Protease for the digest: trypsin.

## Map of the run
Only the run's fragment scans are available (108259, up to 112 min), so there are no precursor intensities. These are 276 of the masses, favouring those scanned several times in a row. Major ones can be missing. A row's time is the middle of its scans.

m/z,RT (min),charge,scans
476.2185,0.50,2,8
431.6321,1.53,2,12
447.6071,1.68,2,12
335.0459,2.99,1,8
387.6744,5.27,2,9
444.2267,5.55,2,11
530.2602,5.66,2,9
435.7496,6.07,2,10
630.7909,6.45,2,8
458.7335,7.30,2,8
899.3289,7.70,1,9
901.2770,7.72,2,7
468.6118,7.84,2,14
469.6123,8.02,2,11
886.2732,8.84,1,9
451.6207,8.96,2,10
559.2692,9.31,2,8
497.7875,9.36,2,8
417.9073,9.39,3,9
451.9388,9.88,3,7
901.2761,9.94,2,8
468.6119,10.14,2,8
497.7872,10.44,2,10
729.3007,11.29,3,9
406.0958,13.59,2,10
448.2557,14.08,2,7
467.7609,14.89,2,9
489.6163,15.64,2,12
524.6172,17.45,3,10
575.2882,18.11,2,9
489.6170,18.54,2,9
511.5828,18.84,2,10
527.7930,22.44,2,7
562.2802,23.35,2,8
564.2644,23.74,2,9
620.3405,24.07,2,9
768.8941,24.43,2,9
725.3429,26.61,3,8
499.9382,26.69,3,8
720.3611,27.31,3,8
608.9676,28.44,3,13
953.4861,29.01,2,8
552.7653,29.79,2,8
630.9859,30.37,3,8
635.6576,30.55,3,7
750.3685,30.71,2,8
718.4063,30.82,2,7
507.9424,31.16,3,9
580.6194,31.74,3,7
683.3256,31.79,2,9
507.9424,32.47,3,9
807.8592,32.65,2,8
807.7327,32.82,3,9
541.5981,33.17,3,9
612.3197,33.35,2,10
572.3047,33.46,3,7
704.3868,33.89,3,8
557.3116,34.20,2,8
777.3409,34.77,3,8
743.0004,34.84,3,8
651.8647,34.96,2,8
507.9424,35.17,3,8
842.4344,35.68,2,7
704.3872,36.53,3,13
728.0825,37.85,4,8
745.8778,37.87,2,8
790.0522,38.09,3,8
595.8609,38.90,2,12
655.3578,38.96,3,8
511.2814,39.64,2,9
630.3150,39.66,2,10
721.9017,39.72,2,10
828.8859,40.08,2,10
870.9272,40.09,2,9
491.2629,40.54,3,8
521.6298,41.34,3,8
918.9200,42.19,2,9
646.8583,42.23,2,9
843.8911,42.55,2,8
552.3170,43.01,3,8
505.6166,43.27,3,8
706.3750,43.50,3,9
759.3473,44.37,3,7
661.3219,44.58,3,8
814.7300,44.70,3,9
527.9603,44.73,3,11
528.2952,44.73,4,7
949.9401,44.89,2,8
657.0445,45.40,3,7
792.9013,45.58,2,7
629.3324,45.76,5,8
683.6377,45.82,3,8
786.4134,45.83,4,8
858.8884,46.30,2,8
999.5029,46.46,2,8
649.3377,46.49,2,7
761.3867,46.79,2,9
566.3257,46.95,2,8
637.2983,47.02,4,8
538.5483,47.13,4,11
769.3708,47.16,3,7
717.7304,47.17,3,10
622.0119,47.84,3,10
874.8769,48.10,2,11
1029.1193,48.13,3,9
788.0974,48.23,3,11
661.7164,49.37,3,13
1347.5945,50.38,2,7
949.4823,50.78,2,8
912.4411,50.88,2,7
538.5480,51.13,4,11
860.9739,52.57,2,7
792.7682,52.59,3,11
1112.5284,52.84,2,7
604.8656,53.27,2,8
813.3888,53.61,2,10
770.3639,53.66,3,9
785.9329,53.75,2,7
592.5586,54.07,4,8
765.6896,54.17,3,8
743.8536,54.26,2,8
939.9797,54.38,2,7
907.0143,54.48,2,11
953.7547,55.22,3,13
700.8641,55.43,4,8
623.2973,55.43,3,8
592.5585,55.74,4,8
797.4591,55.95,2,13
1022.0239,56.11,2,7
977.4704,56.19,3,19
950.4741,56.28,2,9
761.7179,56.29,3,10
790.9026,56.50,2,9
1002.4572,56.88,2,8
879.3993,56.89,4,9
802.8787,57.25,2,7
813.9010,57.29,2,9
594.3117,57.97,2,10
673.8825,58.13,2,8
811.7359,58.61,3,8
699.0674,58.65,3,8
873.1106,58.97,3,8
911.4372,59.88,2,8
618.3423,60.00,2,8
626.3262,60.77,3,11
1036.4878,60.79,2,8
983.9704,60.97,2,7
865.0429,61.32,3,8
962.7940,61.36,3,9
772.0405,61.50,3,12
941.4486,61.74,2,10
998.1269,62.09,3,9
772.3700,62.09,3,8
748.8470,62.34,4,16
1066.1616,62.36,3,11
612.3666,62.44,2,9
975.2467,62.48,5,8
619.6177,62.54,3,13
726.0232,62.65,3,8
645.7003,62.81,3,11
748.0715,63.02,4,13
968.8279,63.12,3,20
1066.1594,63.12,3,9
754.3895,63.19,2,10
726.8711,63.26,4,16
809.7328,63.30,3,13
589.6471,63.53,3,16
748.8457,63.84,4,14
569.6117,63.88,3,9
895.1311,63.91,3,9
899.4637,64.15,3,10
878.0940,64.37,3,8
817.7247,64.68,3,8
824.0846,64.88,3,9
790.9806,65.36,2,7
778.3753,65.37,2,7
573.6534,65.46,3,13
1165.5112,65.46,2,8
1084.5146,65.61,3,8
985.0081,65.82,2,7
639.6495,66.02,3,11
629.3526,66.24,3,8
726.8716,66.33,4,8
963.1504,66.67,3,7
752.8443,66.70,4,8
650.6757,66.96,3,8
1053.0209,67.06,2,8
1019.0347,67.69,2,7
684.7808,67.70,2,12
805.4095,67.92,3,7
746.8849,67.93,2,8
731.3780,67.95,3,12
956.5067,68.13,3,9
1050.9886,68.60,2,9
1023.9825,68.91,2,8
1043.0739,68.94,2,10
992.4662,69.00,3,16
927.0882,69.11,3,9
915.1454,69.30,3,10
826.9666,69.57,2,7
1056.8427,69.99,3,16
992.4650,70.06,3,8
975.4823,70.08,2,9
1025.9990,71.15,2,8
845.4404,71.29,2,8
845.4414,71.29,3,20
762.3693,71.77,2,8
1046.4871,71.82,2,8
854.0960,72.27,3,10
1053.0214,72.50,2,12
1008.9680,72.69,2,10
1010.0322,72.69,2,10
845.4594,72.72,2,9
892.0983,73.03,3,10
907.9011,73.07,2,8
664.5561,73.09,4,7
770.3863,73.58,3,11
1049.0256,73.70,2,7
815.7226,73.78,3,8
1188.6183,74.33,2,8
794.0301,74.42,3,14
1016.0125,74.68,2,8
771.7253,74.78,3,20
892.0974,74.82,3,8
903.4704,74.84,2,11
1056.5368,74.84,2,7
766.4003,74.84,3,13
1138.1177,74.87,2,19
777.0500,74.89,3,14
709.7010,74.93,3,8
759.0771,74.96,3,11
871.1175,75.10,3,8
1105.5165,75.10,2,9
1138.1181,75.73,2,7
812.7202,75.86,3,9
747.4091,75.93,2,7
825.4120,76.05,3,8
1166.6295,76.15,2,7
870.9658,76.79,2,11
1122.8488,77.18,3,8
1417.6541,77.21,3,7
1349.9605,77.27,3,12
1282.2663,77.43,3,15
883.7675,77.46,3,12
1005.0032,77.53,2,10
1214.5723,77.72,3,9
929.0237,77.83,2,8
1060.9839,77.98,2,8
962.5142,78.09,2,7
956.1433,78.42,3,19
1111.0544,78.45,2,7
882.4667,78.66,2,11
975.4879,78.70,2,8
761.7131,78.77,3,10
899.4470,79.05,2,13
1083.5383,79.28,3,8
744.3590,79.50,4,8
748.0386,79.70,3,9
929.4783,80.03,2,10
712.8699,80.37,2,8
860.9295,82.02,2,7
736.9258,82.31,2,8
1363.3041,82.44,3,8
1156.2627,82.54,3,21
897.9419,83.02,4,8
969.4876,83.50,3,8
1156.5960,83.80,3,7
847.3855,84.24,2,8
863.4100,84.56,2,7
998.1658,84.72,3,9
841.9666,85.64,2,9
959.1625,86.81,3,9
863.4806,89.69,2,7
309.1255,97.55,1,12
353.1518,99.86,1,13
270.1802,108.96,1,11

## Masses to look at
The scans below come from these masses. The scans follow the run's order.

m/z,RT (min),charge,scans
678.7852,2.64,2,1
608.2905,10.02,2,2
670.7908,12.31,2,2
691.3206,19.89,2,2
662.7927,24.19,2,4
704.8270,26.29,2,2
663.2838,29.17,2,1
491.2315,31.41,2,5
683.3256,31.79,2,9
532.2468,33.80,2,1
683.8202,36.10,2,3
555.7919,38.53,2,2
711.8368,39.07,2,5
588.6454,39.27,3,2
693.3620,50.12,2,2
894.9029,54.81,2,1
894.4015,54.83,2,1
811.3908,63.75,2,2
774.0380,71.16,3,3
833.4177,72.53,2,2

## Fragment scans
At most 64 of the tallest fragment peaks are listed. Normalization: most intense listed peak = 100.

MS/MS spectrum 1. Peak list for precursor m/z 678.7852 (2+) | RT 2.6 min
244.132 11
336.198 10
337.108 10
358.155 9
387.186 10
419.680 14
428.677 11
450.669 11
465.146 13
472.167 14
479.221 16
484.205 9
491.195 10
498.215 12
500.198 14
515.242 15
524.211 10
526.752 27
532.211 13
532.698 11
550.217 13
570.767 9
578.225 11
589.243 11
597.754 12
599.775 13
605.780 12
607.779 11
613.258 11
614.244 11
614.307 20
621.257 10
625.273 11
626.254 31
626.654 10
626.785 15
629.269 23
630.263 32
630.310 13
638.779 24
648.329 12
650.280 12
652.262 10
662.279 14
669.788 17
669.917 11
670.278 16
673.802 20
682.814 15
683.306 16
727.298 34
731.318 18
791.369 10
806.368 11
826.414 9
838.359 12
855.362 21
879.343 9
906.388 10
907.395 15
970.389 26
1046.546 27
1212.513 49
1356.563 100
Annotated peaks: 358.155 int. LED, 387.186 b4, 419.680 y7-NH3 2+, 479.221 y4, 484.205 b5-H2O, 550.217 y9 2+, 597.754 y10-H2O 2+, 613.258 b6-NH3, 626.254 y5, 630.263 b6, 650.280 y11 2+, 669.788 precursor-H2O 2+, 670.278 precursor-NH3 2+, 727.298 y6, 731.318 b7, 791.369 y7-CH4SO, 838.359 y7-NH3, 855.362 y7, 906.388 y8-CH4SO, 970.389 y8, 1212.513 y10, 1356.563 precursor
Hits: {"GSLEDQTM[Oxidation]NM[Oxidation]AK": "99%"}

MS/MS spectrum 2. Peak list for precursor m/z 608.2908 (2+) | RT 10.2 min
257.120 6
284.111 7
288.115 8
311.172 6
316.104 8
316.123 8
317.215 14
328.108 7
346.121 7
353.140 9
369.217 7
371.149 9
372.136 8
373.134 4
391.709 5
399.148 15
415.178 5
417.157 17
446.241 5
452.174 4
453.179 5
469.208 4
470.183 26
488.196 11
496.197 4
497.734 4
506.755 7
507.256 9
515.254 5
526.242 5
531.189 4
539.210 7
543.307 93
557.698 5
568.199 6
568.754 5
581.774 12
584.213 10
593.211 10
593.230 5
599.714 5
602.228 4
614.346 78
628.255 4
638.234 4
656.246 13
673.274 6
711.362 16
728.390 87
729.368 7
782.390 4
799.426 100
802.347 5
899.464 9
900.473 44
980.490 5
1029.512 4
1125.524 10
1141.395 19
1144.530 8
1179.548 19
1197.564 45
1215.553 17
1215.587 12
Annotated peaks: 257.120 int. ANA, 288.115 a3, 317.215 y3, 346.121 int. DET, 399.148 b4-H2O, 417.157 b4, 470.183 b5-H2O, 488.196 b5, 506.755 y10-NH3 2+, 507.256 y10-NH3 2+ isotope, 515.254 y10 2+, 543.307 y5, 602.228 b6, 614.346 y6, 656.246 b7-NH3, 673.274 b7, 711.362 y7-NH3, 728.390 y7, 782.390 y8-NH3, 799.426 y8, 900.473 y9, 1029.512 y10, 1144.530 y11
Hits: {"ADETANAPEGIK": "99%"}

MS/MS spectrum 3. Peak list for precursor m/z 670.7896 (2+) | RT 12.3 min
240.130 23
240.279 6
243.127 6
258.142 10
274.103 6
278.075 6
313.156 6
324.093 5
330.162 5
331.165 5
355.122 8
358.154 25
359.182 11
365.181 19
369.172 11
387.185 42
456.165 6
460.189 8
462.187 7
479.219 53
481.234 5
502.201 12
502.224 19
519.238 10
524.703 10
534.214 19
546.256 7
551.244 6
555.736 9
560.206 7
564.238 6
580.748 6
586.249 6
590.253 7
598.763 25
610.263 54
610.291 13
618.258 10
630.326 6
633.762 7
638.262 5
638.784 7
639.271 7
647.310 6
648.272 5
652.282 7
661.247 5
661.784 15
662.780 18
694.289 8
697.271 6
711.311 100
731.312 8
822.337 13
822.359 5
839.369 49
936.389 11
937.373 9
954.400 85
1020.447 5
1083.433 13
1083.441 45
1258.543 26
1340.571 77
Compared with scan 1, this peptide measures about 15.99 Da lighter. Recurring here: that scan's b4, b7 and y4. Moved by the same mass: that scan's y5 to 610.263, y6 to 711.311, y7 to 839.369, y8 to 954.400.
Annotated peaks: 240.130 b3-H2O, 258.142 b3, 330.162 int. SLE, 365.181 y3, 369.172 b4-H2O, 387.185 b4, 479.219 y4, 502.201 b5, 590.253 y10-NH3 2+, 598.763 y10 2+, 610.263 y5, 633.762 y11-NH3 2+, 647.310 y6-CH4SO, 661.784 precursor-H2O 2+, 694.289 y6-NH3, 711.311 y6, 731.312 b7, 822.337 y7-NH3, 839.369 y7, 936.389 y8-H2O, 937.373 y8-NH3, 954.400 y8, 1083.441 y9, 1340.571 precursor
Hits: {"GSLEDQTMNM[Oxidation]AK": "99%"}

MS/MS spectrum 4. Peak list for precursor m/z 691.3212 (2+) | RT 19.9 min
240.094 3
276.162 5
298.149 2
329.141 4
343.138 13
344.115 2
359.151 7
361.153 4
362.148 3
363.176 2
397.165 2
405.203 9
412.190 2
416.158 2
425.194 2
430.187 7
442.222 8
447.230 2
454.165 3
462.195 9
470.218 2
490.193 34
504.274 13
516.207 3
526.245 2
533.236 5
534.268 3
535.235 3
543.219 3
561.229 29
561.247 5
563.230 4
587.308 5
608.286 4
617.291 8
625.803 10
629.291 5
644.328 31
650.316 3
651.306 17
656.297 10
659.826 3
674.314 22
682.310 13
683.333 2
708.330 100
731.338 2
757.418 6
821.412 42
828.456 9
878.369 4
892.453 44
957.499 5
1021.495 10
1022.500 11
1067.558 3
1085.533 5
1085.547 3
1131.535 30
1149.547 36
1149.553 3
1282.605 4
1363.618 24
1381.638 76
Annotated peaks: 276.162 y2, 329.141 int. QEA, 343.138 b3-H2O, 359.151 int. TQE, 361.153 b3, 405.203 y3, 430.187 int. TQEA, 462.195 a4, 490.193 b4, 504.274 y4, 533.236 a5, 543.219 b5-H2O, 561.229 b5, 587.308 y5-CH4SO, 617.291 y11-NH3 2+, 625.803 y11 2+, 644.328 y6-CH4SO, 651.306 y5, 656.297 b6-H2O, 674.314 b6, 682.310 precursor-H2O 2+, 708.330 y6, 731.338 b7, 757.418 y7-CH4SO, 821.412 y7, 828.456 y8-CH4SO, 878.369 b8, 892.453 y8, 957.499 y9-CH4SO, 1021.495 y9, 1022.500 y9 isotope, 1085.547 y10-CH4SO, 1131.535 y10-H2O, 1149.553 y10, 1381.638 precursor
Hits: {"MTQEALGM[Oxidation]VETR": "99%"}

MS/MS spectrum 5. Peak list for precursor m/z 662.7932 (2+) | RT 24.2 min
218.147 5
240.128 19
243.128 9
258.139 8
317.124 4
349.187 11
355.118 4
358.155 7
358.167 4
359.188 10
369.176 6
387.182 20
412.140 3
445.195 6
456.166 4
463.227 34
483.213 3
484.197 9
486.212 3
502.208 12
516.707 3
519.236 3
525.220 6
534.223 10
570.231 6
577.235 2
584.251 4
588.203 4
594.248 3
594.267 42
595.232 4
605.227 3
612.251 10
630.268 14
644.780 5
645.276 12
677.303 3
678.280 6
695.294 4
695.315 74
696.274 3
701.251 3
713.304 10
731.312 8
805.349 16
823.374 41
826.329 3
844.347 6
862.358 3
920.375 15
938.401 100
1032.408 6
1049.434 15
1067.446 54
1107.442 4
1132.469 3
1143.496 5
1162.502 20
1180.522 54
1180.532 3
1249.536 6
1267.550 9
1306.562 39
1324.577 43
Relative to scan 3, this peptide measures about 15.99 Da lighter. Recurring here: that scan's b3, b4, b5 and b7. Shifted by that mass: that scan's y3 to 349.187, y4 to 463.227, y5 to 594.267, y6 to 695.315, y7 to 823.374.
Annotated peaks: 218.147 y2, 240.128 b3-H2O, 258.139 b3, 317.124 int. NMA, 349.187 y3, 358.155 int. LED, 359.188 a4, 369.176 b4-H2O, 387.182 b4, 463.227 y4, 484.197 b5-H2O, 486.212 int. LEDQ, 502.208 b5, 525.220 y9-H2O 2+, 534.223 y9 2+, 577.235 y5-NH3, 594.267 y5, 612.251 b6-H2O, 630.268 b6, 677.303 y6-H2O, 678.280 y6-NH3, 695.315 y6, 713.304 b7-H2O, 731.312 b7, 805.349 y7-H2O, 823.374 y7, 844.347 b8-H2O, 862.358 b8, 920.375 y8-H2O, 938.401 y8, 1049.434 y9-H2O, 1067.446 y9, 1107.442 b10, 1162.502 y10-H2O, 1180.532 y10, 1249.536 y11-H2O, 1267.550 y11, 1324.577 precursor
Hits: {"GSLEDQTMNMAK": "99%"}

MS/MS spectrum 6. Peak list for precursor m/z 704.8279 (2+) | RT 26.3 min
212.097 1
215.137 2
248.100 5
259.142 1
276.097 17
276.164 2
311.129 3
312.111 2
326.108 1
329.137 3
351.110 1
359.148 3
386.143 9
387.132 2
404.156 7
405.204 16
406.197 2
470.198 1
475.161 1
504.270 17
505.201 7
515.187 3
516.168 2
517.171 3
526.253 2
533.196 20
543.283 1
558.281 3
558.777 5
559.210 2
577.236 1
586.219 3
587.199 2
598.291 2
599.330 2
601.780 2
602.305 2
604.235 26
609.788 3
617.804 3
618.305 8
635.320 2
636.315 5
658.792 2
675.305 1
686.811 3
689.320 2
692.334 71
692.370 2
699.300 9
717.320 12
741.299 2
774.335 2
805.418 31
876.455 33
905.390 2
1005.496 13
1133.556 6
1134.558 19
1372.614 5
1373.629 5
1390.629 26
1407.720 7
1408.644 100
Compared with scan 4, the neutral mass is about 27.01 Da heavier. Recurring here: that scan's y2, y3 and y4. Shifted by that mass: that scan's b8 to 905.390.
Annotated peaks: 248.100 a2, 259.142 y2-NH3, 276.097 b2, 276.164 y2, 386.143 b3-H2O, 387.132 b3-NH3, 404.156 b3, 405.204 y3, 504.270 y4, 505.201 a4, 515.187 b4-H2O, 516.168 b4-NH3, 533.196 b4, 558.281 y10-H2O 2+, 586.219 b5-H2O, 604.235 b5, 617.804 y11 2+, 635.320 y5, 675.305 y6-NH3, 689.320 a6, 692.334 y6, 699.300 b6-H2O, 717.320 b6, 774.335 b7, 805.418 y7, 876.455 y8, 905.390 b8, 1005.496 y9, 1133.556 y10, 1408.644 precursor
Hits: {"[Carbamyl]-MTQEALGMVETR": "65%"}

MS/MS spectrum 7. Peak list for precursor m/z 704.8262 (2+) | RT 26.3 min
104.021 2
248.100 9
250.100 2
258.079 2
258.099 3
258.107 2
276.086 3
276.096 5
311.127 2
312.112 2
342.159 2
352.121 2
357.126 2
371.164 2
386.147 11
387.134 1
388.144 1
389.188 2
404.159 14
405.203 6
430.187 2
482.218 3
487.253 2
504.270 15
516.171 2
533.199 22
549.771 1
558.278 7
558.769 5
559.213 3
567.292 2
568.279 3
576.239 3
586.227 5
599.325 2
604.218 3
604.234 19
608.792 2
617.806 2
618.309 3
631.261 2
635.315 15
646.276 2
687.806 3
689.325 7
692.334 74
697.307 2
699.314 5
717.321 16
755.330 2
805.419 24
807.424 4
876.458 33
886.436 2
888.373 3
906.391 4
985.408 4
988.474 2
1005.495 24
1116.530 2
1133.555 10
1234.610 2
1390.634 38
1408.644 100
Annotated peaks: 248.100 a2, 258.107 int. QE, 276.096 b2, 386.147 b3-H2O, 387.134 b3-NH3, 404.159 b3, 405.203 y3, 430.187 int. TQEA, 487.253 y4-NH3, 504.270 y4, 516.171 b4-NH3, 533.199 b4, 558.278 y10-H2O 2+, 558.769 y10-NH3 2+, 576.239 a5, 586.227 b5-H2O, 604.234 b5, 608.792 y11-H2O 2+, 617.806 y11 2+, 618.309 y11 2+ isotope, 635.315 y5, 689.325 a6, 692.334 y6, 699.314 b6-H2O, 717.321 b6, 805.419 y7, 876.458 y8, 988.474 y9-NH3, 1005.495 y9, 1116.530 y10-NH3, 1133.555 y10, 1234.610 y11, 1408.644 precursor
Hits: {"[Carbamyl]-MTQEALGMVETR": "80%"}

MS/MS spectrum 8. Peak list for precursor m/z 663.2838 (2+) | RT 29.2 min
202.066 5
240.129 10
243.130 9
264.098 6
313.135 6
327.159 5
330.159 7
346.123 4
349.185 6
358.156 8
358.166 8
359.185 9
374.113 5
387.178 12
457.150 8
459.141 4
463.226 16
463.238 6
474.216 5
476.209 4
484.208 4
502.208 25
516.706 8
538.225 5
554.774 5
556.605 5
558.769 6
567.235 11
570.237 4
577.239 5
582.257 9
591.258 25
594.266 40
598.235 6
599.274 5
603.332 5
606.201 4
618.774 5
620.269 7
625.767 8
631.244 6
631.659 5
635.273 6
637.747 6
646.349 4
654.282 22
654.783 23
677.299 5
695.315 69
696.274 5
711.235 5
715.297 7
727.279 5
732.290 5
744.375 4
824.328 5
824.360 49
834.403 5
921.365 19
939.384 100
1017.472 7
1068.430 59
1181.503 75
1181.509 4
Against scan 5, this peptide measures about 0.98 Da heavier. Shared peaks include scan 5's b4, b5, y3, y4, y5 and y6. Moved by the same mass: that scan's b6 to 631.244, b7 to 732.290, y7 to 824.360, y8 to 939.384, y9 to 1068.430.
Annotated peaks: 240.129 b3-H2O, 243.130 int. LE, 346.123 int. DQ[Deamidated]T, 349.185 y3, 358.156 int. LED, 374.113 int. EDQ[Deamidated], 387.178 b4, 463.238 y4, 474.216 a5, 484.208 b5-H2O, 502.208 b5, 577.239 y5-NH3, 582.257 y10-H2O 2+, 591.258 y10 2+, 594.266 y5, 625.767 y11-H2O 2+, 631.244 b6, 654.282 precursor-H2O 2+, 654.783 precursor-NH3 2+, 677.299 y6-H2O, 695.315 y6, 732.290 b7, 824.360 y7, 921.365 y8-H2O, 939.384 y8, 1068.430 y9, 1181.509 y10
Hits: {"GSLEDQ[Deamidated]TMNMAK": "99%"}

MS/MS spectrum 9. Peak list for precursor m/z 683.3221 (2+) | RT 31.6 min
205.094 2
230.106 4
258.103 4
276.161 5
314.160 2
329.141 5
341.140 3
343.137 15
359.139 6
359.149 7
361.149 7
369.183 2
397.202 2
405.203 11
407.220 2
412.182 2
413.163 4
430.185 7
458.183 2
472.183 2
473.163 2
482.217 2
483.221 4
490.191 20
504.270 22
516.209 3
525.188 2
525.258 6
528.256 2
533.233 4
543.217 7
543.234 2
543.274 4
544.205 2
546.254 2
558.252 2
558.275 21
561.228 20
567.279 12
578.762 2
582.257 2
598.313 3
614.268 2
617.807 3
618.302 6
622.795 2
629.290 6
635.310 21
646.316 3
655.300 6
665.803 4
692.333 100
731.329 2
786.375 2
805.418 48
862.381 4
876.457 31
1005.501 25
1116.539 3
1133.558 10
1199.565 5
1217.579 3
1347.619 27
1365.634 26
Against scan 4, the neutral mass is about 16.00 Da lighter. The peaks in common include that scan's b3, b4, b5, b7, y2, y3 and y4. Shifted by that mass: that scan's b8 to 862.381, y5 to 635.310, y6 to 692.333, y7 to 805.418, y8 to 876.457.
Annotated peaks: 276.161 y2, 329.141 int. QEA, 343.137 b3-H2O, 361.149 b3, 405.203 y3, 472.183 b4-H2O, 473.163 b4-NH3, 490.191 b4, 504.270 y4, 533.233 a5, 543.217 b5-H2O, 544.205 b5-NH3, 558.275 y10-H2O 2+, 561.228 b5, 567.279 y10 2+, 617.807 y11 2+, 635.310 y5, 692.333 y6, 731.329 b7, 805.418 y7, 862.381 b8, 876.457 y8, 1005.501 y9, 1116.539 y10-NH3, 1133.558 y10, 1217.579 y11-NH3, 1365.634 precursor
Hits: {"MTQEALGMVETR": "99%"}

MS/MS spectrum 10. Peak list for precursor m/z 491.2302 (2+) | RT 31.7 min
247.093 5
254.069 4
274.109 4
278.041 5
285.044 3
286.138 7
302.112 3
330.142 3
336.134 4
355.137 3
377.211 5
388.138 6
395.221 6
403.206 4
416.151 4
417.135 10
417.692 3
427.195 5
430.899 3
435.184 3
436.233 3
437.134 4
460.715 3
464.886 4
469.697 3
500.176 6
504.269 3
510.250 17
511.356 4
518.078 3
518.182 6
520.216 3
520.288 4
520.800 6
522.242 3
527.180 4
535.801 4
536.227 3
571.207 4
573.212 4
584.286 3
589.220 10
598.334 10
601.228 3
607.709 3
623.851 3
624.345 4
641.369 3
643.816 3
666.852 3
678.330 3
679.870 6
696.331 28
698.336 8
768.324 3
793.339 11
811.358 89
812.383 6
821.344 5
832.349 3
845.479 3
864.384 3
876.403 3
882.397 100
Annotated peaks: 286.138 b3, 302.112 int. DW, 417.135 int. DWD, 510.250 y4, 518.182 int. DWDT, 696.331 y5, 811.358 y6, 864.384 y7-H2O, 882.397 y7
Hits: {"VADWDTFK": "98%"}

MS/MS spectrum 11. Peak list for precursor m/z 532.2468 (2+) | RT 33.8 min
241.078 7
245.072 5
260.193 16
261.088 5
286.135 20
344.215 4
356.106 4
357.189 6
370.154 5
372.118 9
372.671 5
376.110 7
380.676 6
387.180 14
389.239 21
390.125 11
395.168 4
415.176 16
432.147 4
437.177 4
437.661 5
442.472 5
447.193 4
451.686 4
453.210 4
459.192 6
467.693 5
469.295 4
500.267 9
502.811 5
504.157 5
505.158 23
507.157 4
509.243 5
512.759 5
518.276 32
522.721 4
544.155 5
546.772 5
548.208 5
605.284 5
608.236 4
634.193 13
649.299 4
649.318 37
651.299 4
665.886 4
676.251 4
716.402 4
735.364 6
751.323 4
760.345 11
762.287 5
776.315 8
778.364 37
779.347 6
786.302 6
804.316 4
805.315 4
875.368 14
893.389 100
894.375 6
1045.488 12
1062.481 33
Annotated peaks: 260.193 y2, 261.088 int. EM, 286.135 b3, 380.676 y6-H2O 2+, 387.180 a4, 389.239 y3, 415.176 b4, 447.193 y7 2+, 500.267 y4-H2O, 505.158 int. DEME, 518.276 y4, 649.318 y5, 760.345 y6-H2O, 778.364 y6, 786.302 b7-H2O, 804.316 b7, 875.368 y7-H2O, 893.389 y7
Hits: {"GIDEMEEKL": "99%"}

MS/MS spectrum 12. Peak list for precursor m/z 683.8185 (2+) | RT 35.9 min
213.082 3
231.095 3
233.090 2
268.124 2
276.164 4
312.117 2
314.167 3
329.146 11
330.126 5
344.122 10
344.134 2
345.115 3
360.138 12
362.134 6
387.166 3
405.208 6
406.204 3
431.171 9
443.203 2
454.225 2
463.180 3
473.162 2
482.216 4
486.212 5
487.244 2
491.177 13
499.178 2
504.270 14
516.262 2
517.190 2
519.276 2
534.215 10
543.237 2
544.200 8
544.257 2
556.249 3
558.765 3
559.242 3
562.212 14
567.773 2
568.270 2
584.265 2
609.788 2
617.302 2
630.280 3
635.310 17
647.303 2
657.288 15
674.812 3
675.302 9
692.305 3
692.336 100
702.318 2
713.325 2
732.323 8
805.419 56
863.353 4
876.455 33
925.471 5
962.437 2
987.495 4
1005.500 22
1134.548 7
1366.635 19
Compared with scan 9, the neutral mass is about 0.99 Da heavier. The peaks in common include scan 9's y2, y3, y4, y5, y6, y7, y8 and y9. Moved by the same mass: scan 9's b3 to 362.134, b4 to 491.177, b5 to 562.212, b7 to 732.323, y10 to 1134.548.
Annotated peaks: 231.095 int. TQ[Deamidated], 233.090 b2, 276.164 y2, 312.117 int. Q[Deamidated]EA-H2O, 314.167 int. EAL, 330.126 int. Q[Deamidated]EA, 344.122 b3-H2O, 345.115 b3-NH3, 360.138 int. TQ[Deamidated]E, 362.134 b3, 405.208 y3, 431.171 int. TQ[Deamidated]EA, 463.180 a4, 473.162 b4-H2O, 487.244 y4-NH3, 491.177 b4, 504.270 y4, 544.200 b5-H2O, 558.765 y10-H2O 2+, 562.212 b5, 567.773 y10 2+, 568.270 y10 2+ isotope, 609.788 y11-NH3 2+, 617.302 y5-H2O, 635.310 y5, 647.303 a6, 657.288 b6-H2O, 674.812 precursor-H2O 2+, 675.302 b6, 692.336 y6, 732.323 b7, 805.419 y7, 863.353 b8, 876.455 y8, 962.437 b9, 987.495 y9-H2O, 1005.500 y9, 1134.548 y10, 1366.635 precursor
Hits: {"MTQ[Deamidated]EALGMVETR": "99%"}

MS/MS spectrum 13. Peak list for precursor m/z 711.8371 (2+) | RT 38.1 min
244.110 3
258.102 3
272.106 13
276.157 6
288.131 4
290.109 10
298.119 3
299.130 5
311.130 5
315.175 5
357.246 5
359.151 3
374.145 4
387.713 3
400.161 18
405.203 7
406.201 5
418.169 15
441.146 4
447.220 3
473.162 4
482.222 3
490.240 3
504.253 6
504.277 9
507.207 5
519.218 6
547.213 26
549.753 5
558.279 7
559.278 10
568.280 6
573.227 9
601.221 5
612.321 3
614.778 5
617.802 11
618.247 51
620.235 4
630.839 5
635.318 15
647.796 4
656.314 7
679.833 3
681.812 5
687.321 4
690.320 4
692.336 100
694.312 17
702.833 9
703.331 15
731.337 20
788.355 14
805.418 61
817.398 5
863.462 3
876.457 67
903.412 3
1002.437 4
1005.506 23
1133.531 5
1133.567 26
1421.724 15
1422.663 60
Against scan 9, the neutral mass is about 57.03 Da heavier. Shared peaks include that scan's y4, y5, y6, y7, y8, y9, y10 and y11 2+. Shifted by that mass: that scan's b3 to 418.169, b4 to 547.213, b5 to 618.247, b7 to 788.355.
Annotated peaks: 272.106 b2-H2O, 359.151 int. TQE, 400.161 b3-H2O, 405.203 y3, 418.169 b3, 504.277 y4, 519.218 a4, 547.213 b4, 558.279 y10-H2O 2+, 601.221 b5-NH3, 617.802 y11 2+, 618.247 b5, 635.318 y5, 692.336 y6, 702.833 precursor-H2O 2+, 703.331 precursor-NH3 2+, 731.337 b6, 788.355 b7, 805.418 y7, 876.457 y8, 1005.506 y9, 1133.567 y10, 1422.663 precursor
Hits: {"[Carbamidomethyl]-MTQEALGMVETR": "85%"}

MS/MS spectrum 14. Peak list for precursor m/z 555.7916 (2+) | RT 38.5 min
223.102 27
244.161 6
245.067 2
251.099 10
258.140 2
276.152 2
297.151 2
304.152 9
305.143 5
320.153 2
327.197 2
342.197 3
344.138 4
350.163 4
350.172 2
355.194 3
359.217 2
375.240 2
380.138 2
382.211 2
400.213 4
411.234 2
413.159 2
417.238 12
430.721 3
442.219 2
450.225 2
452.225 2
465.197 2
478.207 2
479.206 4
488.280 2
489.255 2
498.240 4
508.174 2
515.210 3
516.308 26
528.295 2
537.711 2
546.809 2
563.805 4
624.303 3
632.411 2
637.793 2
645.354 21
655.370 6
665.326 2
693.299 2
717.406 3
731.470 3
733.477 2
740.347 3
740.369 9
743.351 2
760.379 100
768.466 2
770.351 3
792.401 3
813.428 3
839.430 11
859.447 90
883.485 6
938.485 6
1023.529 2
Annotated peaks: 244.161 a3, 258.140 y2-H2O, 276.152 y2, 665.326 y5-H2O, 740.369 y6, 839.430 y7, 938.485 y8
Hits: {"TAVVGYLMEK": "55%"}

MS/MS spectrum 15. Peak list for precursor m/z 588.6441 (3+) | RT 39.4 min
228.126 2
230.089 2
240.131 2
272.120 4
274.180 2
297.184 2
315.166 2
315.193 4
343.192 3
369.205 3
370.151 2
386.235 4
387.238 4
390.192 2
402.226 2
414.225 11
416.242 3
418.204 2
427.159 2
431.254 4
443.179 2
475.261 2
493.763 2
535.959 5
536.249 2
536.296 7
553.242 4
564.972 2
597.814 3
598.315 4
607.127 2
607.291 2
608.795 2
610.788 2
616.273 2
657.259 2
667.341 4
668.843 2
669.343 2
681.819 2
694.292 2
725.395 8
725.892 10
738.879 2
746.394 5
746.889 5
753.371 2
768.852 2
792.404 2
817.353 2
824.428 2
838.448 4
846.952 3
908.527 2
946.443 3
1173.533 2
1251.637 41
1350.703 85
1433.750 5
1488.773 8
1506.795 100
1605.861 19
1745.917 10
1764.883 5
Annotated peaks: 240.131 b3-H2O, 315.166 b4, 386.235 y7 2+, 431.254 y4, 535.959 y16 3+, 536.296 y16 3+ isotope, 564.972 y17 3+, 597.814 y11 2+, 598.315 y11 2+ isotope, 667.341 b14 2+, 725.395 y14 2+, 725.892 y14 2+ isotope, 838.448 y17-NH3 2+, 846.952 y17 2+, 908.527 y8, 1251.637 y12, 1350.703 y13, 1488.773 y15-H2O, 1506.795 y15, 1605.861 y16
Hits: {"ASVGVVGNGDHNLINIGK": "99%"}

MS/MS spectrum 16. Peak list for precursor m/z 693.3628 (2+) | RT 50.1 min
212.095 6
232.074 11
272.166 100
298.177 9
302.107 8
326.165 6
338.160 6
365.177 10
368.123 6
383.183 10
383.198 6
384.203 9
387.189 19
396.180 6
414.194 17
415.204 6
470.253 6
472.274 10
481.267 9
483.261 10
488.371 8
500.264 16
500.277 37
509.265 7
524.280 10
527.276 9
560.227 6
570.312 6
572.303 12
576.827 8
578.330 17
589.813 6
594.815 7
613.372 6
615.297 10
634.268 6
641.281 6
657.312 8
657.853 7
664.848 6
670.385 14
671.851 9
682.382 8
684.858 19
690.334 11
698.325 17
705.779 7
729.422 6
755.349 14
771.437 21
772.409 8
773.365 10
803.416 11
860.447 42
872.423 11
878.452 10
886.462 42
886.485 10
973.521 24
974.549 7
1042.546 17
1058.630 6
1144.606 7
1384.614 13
Annotated peaks: 272.166 y2, 326.165 b3-H2O, 383.198 b4-H2O, 387.189 int. DTGI, 472.274 a5, 483.261 y4-NH3, 500.277 b5, 572.303 y11 2+, 613.372 y5, 615.297 b6, 670.385 y6, 684.858 precursor-NH3 2+, 698.325 b7-H2O, 755.349 b8-H2O, 771.437 y7, 773.365 b8, 886.462 b9, 1042.546 y10
Hits: {"ELTGVDTGILDPR": "99%"}

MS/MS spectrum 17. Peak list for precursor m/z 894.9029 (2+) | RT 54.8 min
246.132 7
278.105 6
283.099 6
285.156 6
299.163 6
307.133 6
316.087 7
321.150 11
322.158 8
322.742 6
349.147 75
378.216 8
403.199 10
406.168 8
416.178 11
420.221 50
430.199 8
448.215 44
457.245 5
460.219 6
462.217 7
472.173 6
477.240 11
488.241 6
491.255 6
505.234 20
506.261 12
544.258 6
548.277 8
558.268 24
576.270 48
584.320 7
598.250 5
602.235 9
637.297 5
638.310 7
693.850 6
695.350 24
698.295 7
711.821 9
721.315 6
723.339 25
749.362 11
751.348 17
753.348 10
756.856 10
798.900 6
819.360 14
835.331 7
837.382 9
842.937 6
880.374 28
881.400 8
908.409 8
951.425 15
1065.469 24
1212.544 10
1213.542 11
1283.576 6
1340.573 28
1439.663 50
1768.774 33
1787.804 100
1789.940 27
Annotated peaks: 349.147 b4, 420.221 a5, 430.199 b5-H2O, 448.215 b5, 477.240 a6, 488.241 y4-H2O, 505.234 b6, 506.261 y4, 548.277 a7, 558.268 b7-H2O, 576.270 b7, 598.250 y10-NH3 2+, 637.297 y5, 711.821 y13-NH3 2+, 723.339 b8, 751.348 y6, 819.360 b9-H2O, 837.382 b9, 880.374 y7, 908.409 b10, 951.425 y8, 1065.469 y9, 1212.544 y10, 1213.542 y10 isotope, 1283.576 y11, 1340.573 y12, 1439.663 y13, 1787.804 precursor
Hits: {"GGYAVGAFNAENMEMVK via the M+1 peak": "99%"}

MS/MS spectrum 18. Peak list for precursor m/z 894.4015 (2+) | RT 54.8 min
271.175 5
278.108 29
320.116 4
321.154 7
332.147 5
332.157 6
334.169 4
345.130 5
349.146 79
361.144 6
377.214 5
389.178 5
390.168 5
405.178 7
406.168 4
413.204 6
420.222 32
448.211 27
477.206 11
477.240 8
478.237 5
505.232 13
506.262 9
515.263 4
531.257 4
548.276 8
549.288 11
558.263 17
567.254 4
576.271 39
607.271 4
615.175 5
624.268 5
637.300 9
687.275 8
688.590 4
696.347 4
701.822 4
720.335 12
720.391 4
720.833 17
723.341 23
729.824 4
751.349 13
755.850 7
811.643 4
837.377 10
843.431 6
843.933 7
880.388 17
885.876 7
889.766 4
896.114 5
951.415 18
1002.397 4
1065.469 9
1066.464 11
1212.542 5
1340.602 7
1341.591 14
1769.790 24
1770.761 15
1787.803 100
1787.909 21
Annotated peaks: 278.108 b3, 321.154 a4, 349.146 b4, 377.214 y3, 420.222 a5, 448.211 b5, 477.240 a6, 505.232 b6, 506.262 y4, 548.276 a7, 558.263 b7-H2O, 576.271 b7, 637.300 y5, 720.335 y13 2+, 720.833 y13 2+ isotope, 723.341 b8, 751.349 y6, 755.850 y14 2+, 837.377 b9, 880.388 y7, 885.876 precursor-NH3 2+, 951.415 y8, 1065.469 y9, 1066.464 y9 isotope, 1212.542 y10, 1340.602 y12, 1787.803 precursor
Hits: {"GGYAVGAFNAENMEMVK": "99%"}

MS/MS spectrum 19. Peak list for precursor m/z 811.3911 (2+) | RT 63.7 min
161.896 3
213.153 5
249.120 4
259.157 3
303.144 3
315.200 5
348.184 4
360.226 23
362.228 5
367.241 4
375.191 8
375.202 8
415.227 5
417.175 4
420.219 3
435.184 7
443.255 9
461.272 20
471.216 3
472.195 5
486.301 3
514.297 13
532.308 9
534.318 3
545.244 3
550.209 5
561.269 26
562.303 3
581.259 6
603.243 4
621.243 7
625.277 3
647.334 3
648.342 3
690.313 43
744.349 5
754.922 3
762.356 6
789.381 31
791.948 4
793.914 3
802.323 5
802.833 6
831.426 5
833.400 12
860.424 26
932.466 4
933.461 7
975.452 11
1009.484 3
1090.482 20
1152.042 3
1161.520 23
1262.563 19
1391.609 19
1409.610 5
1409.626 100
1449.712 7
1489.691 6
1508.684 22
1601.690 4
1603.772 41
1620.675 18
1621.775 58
Annotated peaks: 249.120 int. FT, 360.226 b3, 375.202 y3, 435.184 int. FTAD, 443.255 b4-H2O, 461.272 b4, 514.297 b5-H2O, 532.308 b5, 561.269 y4, 581.259 y10 2+, 647.334 b6, 690.313 y5, 744.349 b7-H2O, 762.356 b7, 789.381 y6, 833.400 b8, 860.424 y7, 932.466 b9, 975.452 y8, 1090.482 y9, 1161.520 y10, 1262.563 y11, 1391.609 y12-H2O, 1409.626 y12, 1508.684 y13, 1621.775 precursor
Hits: {"IVFTADDAVEWAER": "99%"}

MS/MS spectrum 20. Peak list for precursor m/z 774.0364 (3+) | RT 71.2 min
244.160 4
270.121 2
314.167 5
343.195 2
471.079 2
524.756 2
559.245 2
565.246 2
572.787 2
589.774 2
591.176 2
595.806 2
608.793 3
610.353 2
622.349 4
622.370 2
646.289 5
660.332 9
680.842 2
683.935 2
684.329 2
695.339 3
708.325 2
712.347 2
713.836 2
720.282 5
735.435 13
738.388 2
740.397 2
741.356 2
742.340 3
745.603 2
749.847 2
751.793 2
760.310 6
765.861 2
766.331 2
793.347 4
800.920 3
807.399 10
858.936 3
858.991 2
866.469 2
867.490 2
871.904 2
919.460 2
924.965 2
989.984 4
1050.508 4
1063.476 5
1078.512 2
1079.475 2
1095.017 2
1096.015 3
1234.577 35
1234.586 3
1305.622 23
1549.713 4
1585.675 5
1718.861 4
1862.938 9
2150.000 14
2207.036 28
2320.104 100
Annotated peaks: 572.787 y9 2+, 622.349 y5, 646.289 b12 2+, 720.282 b7, 735.435 y6, 793.347 b14 2+, 800.920 y13 2+, 866.469 y7, 1078.512 b19-H2O 2+, 1095.017 y19-H2O 2+, 1585.675 b14, 1862.938 y15, 2150.000 y18, 2207.036 y19, 2320.104 precursor
Hits: {"LGGDDFDQKVTDYMLAEFKK": "90%"}
Probably mixed in: EIAPSGWFGPFDPK (2+), giving 314.167 b3, 660.332 y6, 741.356 b7, 807.399 y7, 1234.586 y11, 1305.622 y12

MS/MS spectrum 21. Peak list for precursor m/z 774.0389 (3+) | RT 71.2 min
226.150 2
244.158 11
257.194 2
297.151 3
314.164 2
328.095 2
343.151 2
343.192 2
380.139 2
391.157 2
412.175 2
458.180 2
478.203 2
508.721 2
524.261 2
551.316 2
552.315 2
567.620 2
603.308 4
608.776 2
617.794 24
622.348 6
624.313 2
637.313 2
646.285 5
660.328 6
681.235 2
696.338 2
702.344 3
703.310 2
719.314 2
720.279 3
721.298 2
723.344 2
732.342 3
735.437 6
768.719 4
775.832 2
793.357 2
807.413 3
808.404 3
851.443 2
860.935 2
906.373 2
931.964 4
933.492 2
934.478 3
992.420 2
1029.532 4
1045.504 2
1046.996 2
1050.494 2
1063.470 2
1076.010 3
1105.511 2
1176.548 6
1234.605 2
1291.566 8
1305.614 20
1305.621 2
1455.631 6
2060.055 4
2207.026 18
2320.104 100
Same precursor as scan 20 and at about the same time. Recurring here: that scan's b7, b12 2+, b14 2+, y5, y6 and y19.
Annotated peaks: 257.194 y2-H2O, 391.157 int. FDQ, 458.180 b5, 551.316 y4, 622.348 y5, 646.285 b12 2+, 719.314 b13-NH3 2+, 720.279 b7, 735.437 y6, 793.357 b14 2+, 931.964 y15 2+, 1029.532 y8, 1046.996 y17 2+, 1176.548 b11, 1291.566 b12, 2207.026 y19, 2320.104 precursor
Hits: {"LGGDDFDQKVTDYMLAEFKK": "90%"}
Probably mixed in: EIAPSGWFGPFDPK (2+), giving 603.308 y5, 660.328 y6, 1050.494 y9, 1305.621 y12

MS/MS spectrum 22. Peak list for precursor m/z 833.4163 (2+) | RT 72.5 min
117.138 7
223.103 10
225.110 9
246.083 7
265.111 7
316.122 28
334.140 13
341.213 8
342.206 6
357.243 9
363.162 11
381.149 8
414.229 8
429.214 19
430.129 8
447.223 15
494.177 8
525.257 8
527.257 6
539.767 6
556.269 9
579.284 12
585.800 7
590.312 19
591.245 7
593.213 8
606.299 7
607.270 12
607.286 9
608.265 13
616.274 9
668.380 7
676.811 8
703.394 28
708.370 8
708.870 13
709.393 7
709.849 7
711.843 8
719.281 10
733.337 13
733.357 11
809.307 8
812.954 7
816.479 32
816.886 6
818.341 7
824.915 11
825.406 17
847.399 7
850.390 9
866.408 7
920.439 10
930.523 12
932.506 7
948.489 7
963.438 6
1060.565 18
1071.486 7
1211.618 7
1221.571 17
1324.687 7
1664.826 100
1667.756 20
Annotated peaks: 590.312 y5, 607.270 b5, 703.394 y6, 708.370 y12 2+, 708.870 y12 2+ isotope, 719.281 b6-NH3, 816.479 y7, 930.523 y8, 963.438 b8
Hits: {"SYENLENILDSIQK": "90%"}

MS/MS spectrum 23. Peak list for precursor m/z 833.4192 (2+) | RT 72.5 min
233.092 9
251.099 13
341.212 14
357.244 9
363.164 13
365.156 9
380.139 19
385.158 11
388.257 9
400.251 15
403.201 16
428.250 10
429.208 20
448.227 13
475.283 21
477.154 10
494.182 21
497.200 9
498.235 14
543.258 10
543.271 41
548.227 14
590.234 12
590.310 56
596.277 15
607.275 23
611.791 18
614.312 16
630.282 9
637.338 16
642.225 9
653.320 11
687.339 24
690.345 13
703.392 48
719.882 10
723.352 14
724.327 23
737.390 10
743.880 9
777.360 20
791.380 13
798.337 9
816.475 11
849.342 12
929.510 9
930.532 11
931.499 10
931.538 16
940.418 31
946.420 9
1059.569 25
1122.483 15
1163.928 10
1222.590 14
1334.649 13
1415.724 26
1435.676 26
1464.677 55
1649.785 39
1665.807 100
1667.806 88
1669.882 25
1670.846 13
Same precursor as scan 22 and at about the same time. The peaks in common include that scan's b5, y5, y6, y7 and y8.
Annotated peaks: 233.092 b2-H2O, 251.099 b2, 380.139 b3, 388.257 y3, 475.283 y4, 477.154 b4-NH3, 494.182 b4, 590.234 b5-NH3, 590.310 y5, 607.275 b5, 703.392 y6, 816.475 y7, 930.532 y8, 946.420 b8-NH3, 1059.569 y9, 1415.724 y12, 1665.807 precursor
Hits: {"SYENLENILDSIQK": "99%"}

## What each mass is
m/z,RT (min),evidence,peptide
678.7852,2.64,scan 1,GSLEDQTM[Oxidation]NM[Oxidation]AK
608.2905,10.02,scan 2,ADETANAPEGIK
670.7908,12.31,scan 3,GSLEDQTMNM[Oxidation]AK
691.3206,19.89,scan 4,MTQEALGM[Oxidation]VETR
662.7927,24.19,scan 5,GSLEDQTMNMAK
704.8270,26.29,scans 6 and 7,[Carbamyl]-MTQEALGMVETR (uncertain)
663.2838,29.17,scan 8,GSLEDQ[Deamidated]TMNMAK
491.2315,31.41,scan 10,VADWDTFK
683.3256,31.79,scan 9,MTQEALGMVETR
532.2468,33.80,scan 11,GIDEMEEKL
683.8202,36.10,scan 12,MTQ[Deamidated]EALGMVETR
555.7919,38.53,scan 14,TAVVGYLMEK (uncertain)
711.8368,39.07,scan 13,[Carbamidomethyl]-MTQEALGMVETR
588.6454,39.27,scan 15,ASVGVVGNGDHNLINIGK
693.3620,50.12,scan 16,ELTGVDTGILDPR
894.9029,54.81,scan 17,GGYAVGAFNAENMEMVK via the M+1 peak
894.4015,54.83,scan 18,GGYAVGAFNAENMEMVK
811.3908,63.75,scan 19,IVFTADDAVEWAER
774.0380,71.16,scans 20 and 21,LGGDDFDQKVTDYMLAEFKK
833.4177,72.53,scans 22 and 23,SYENLENILDSIQK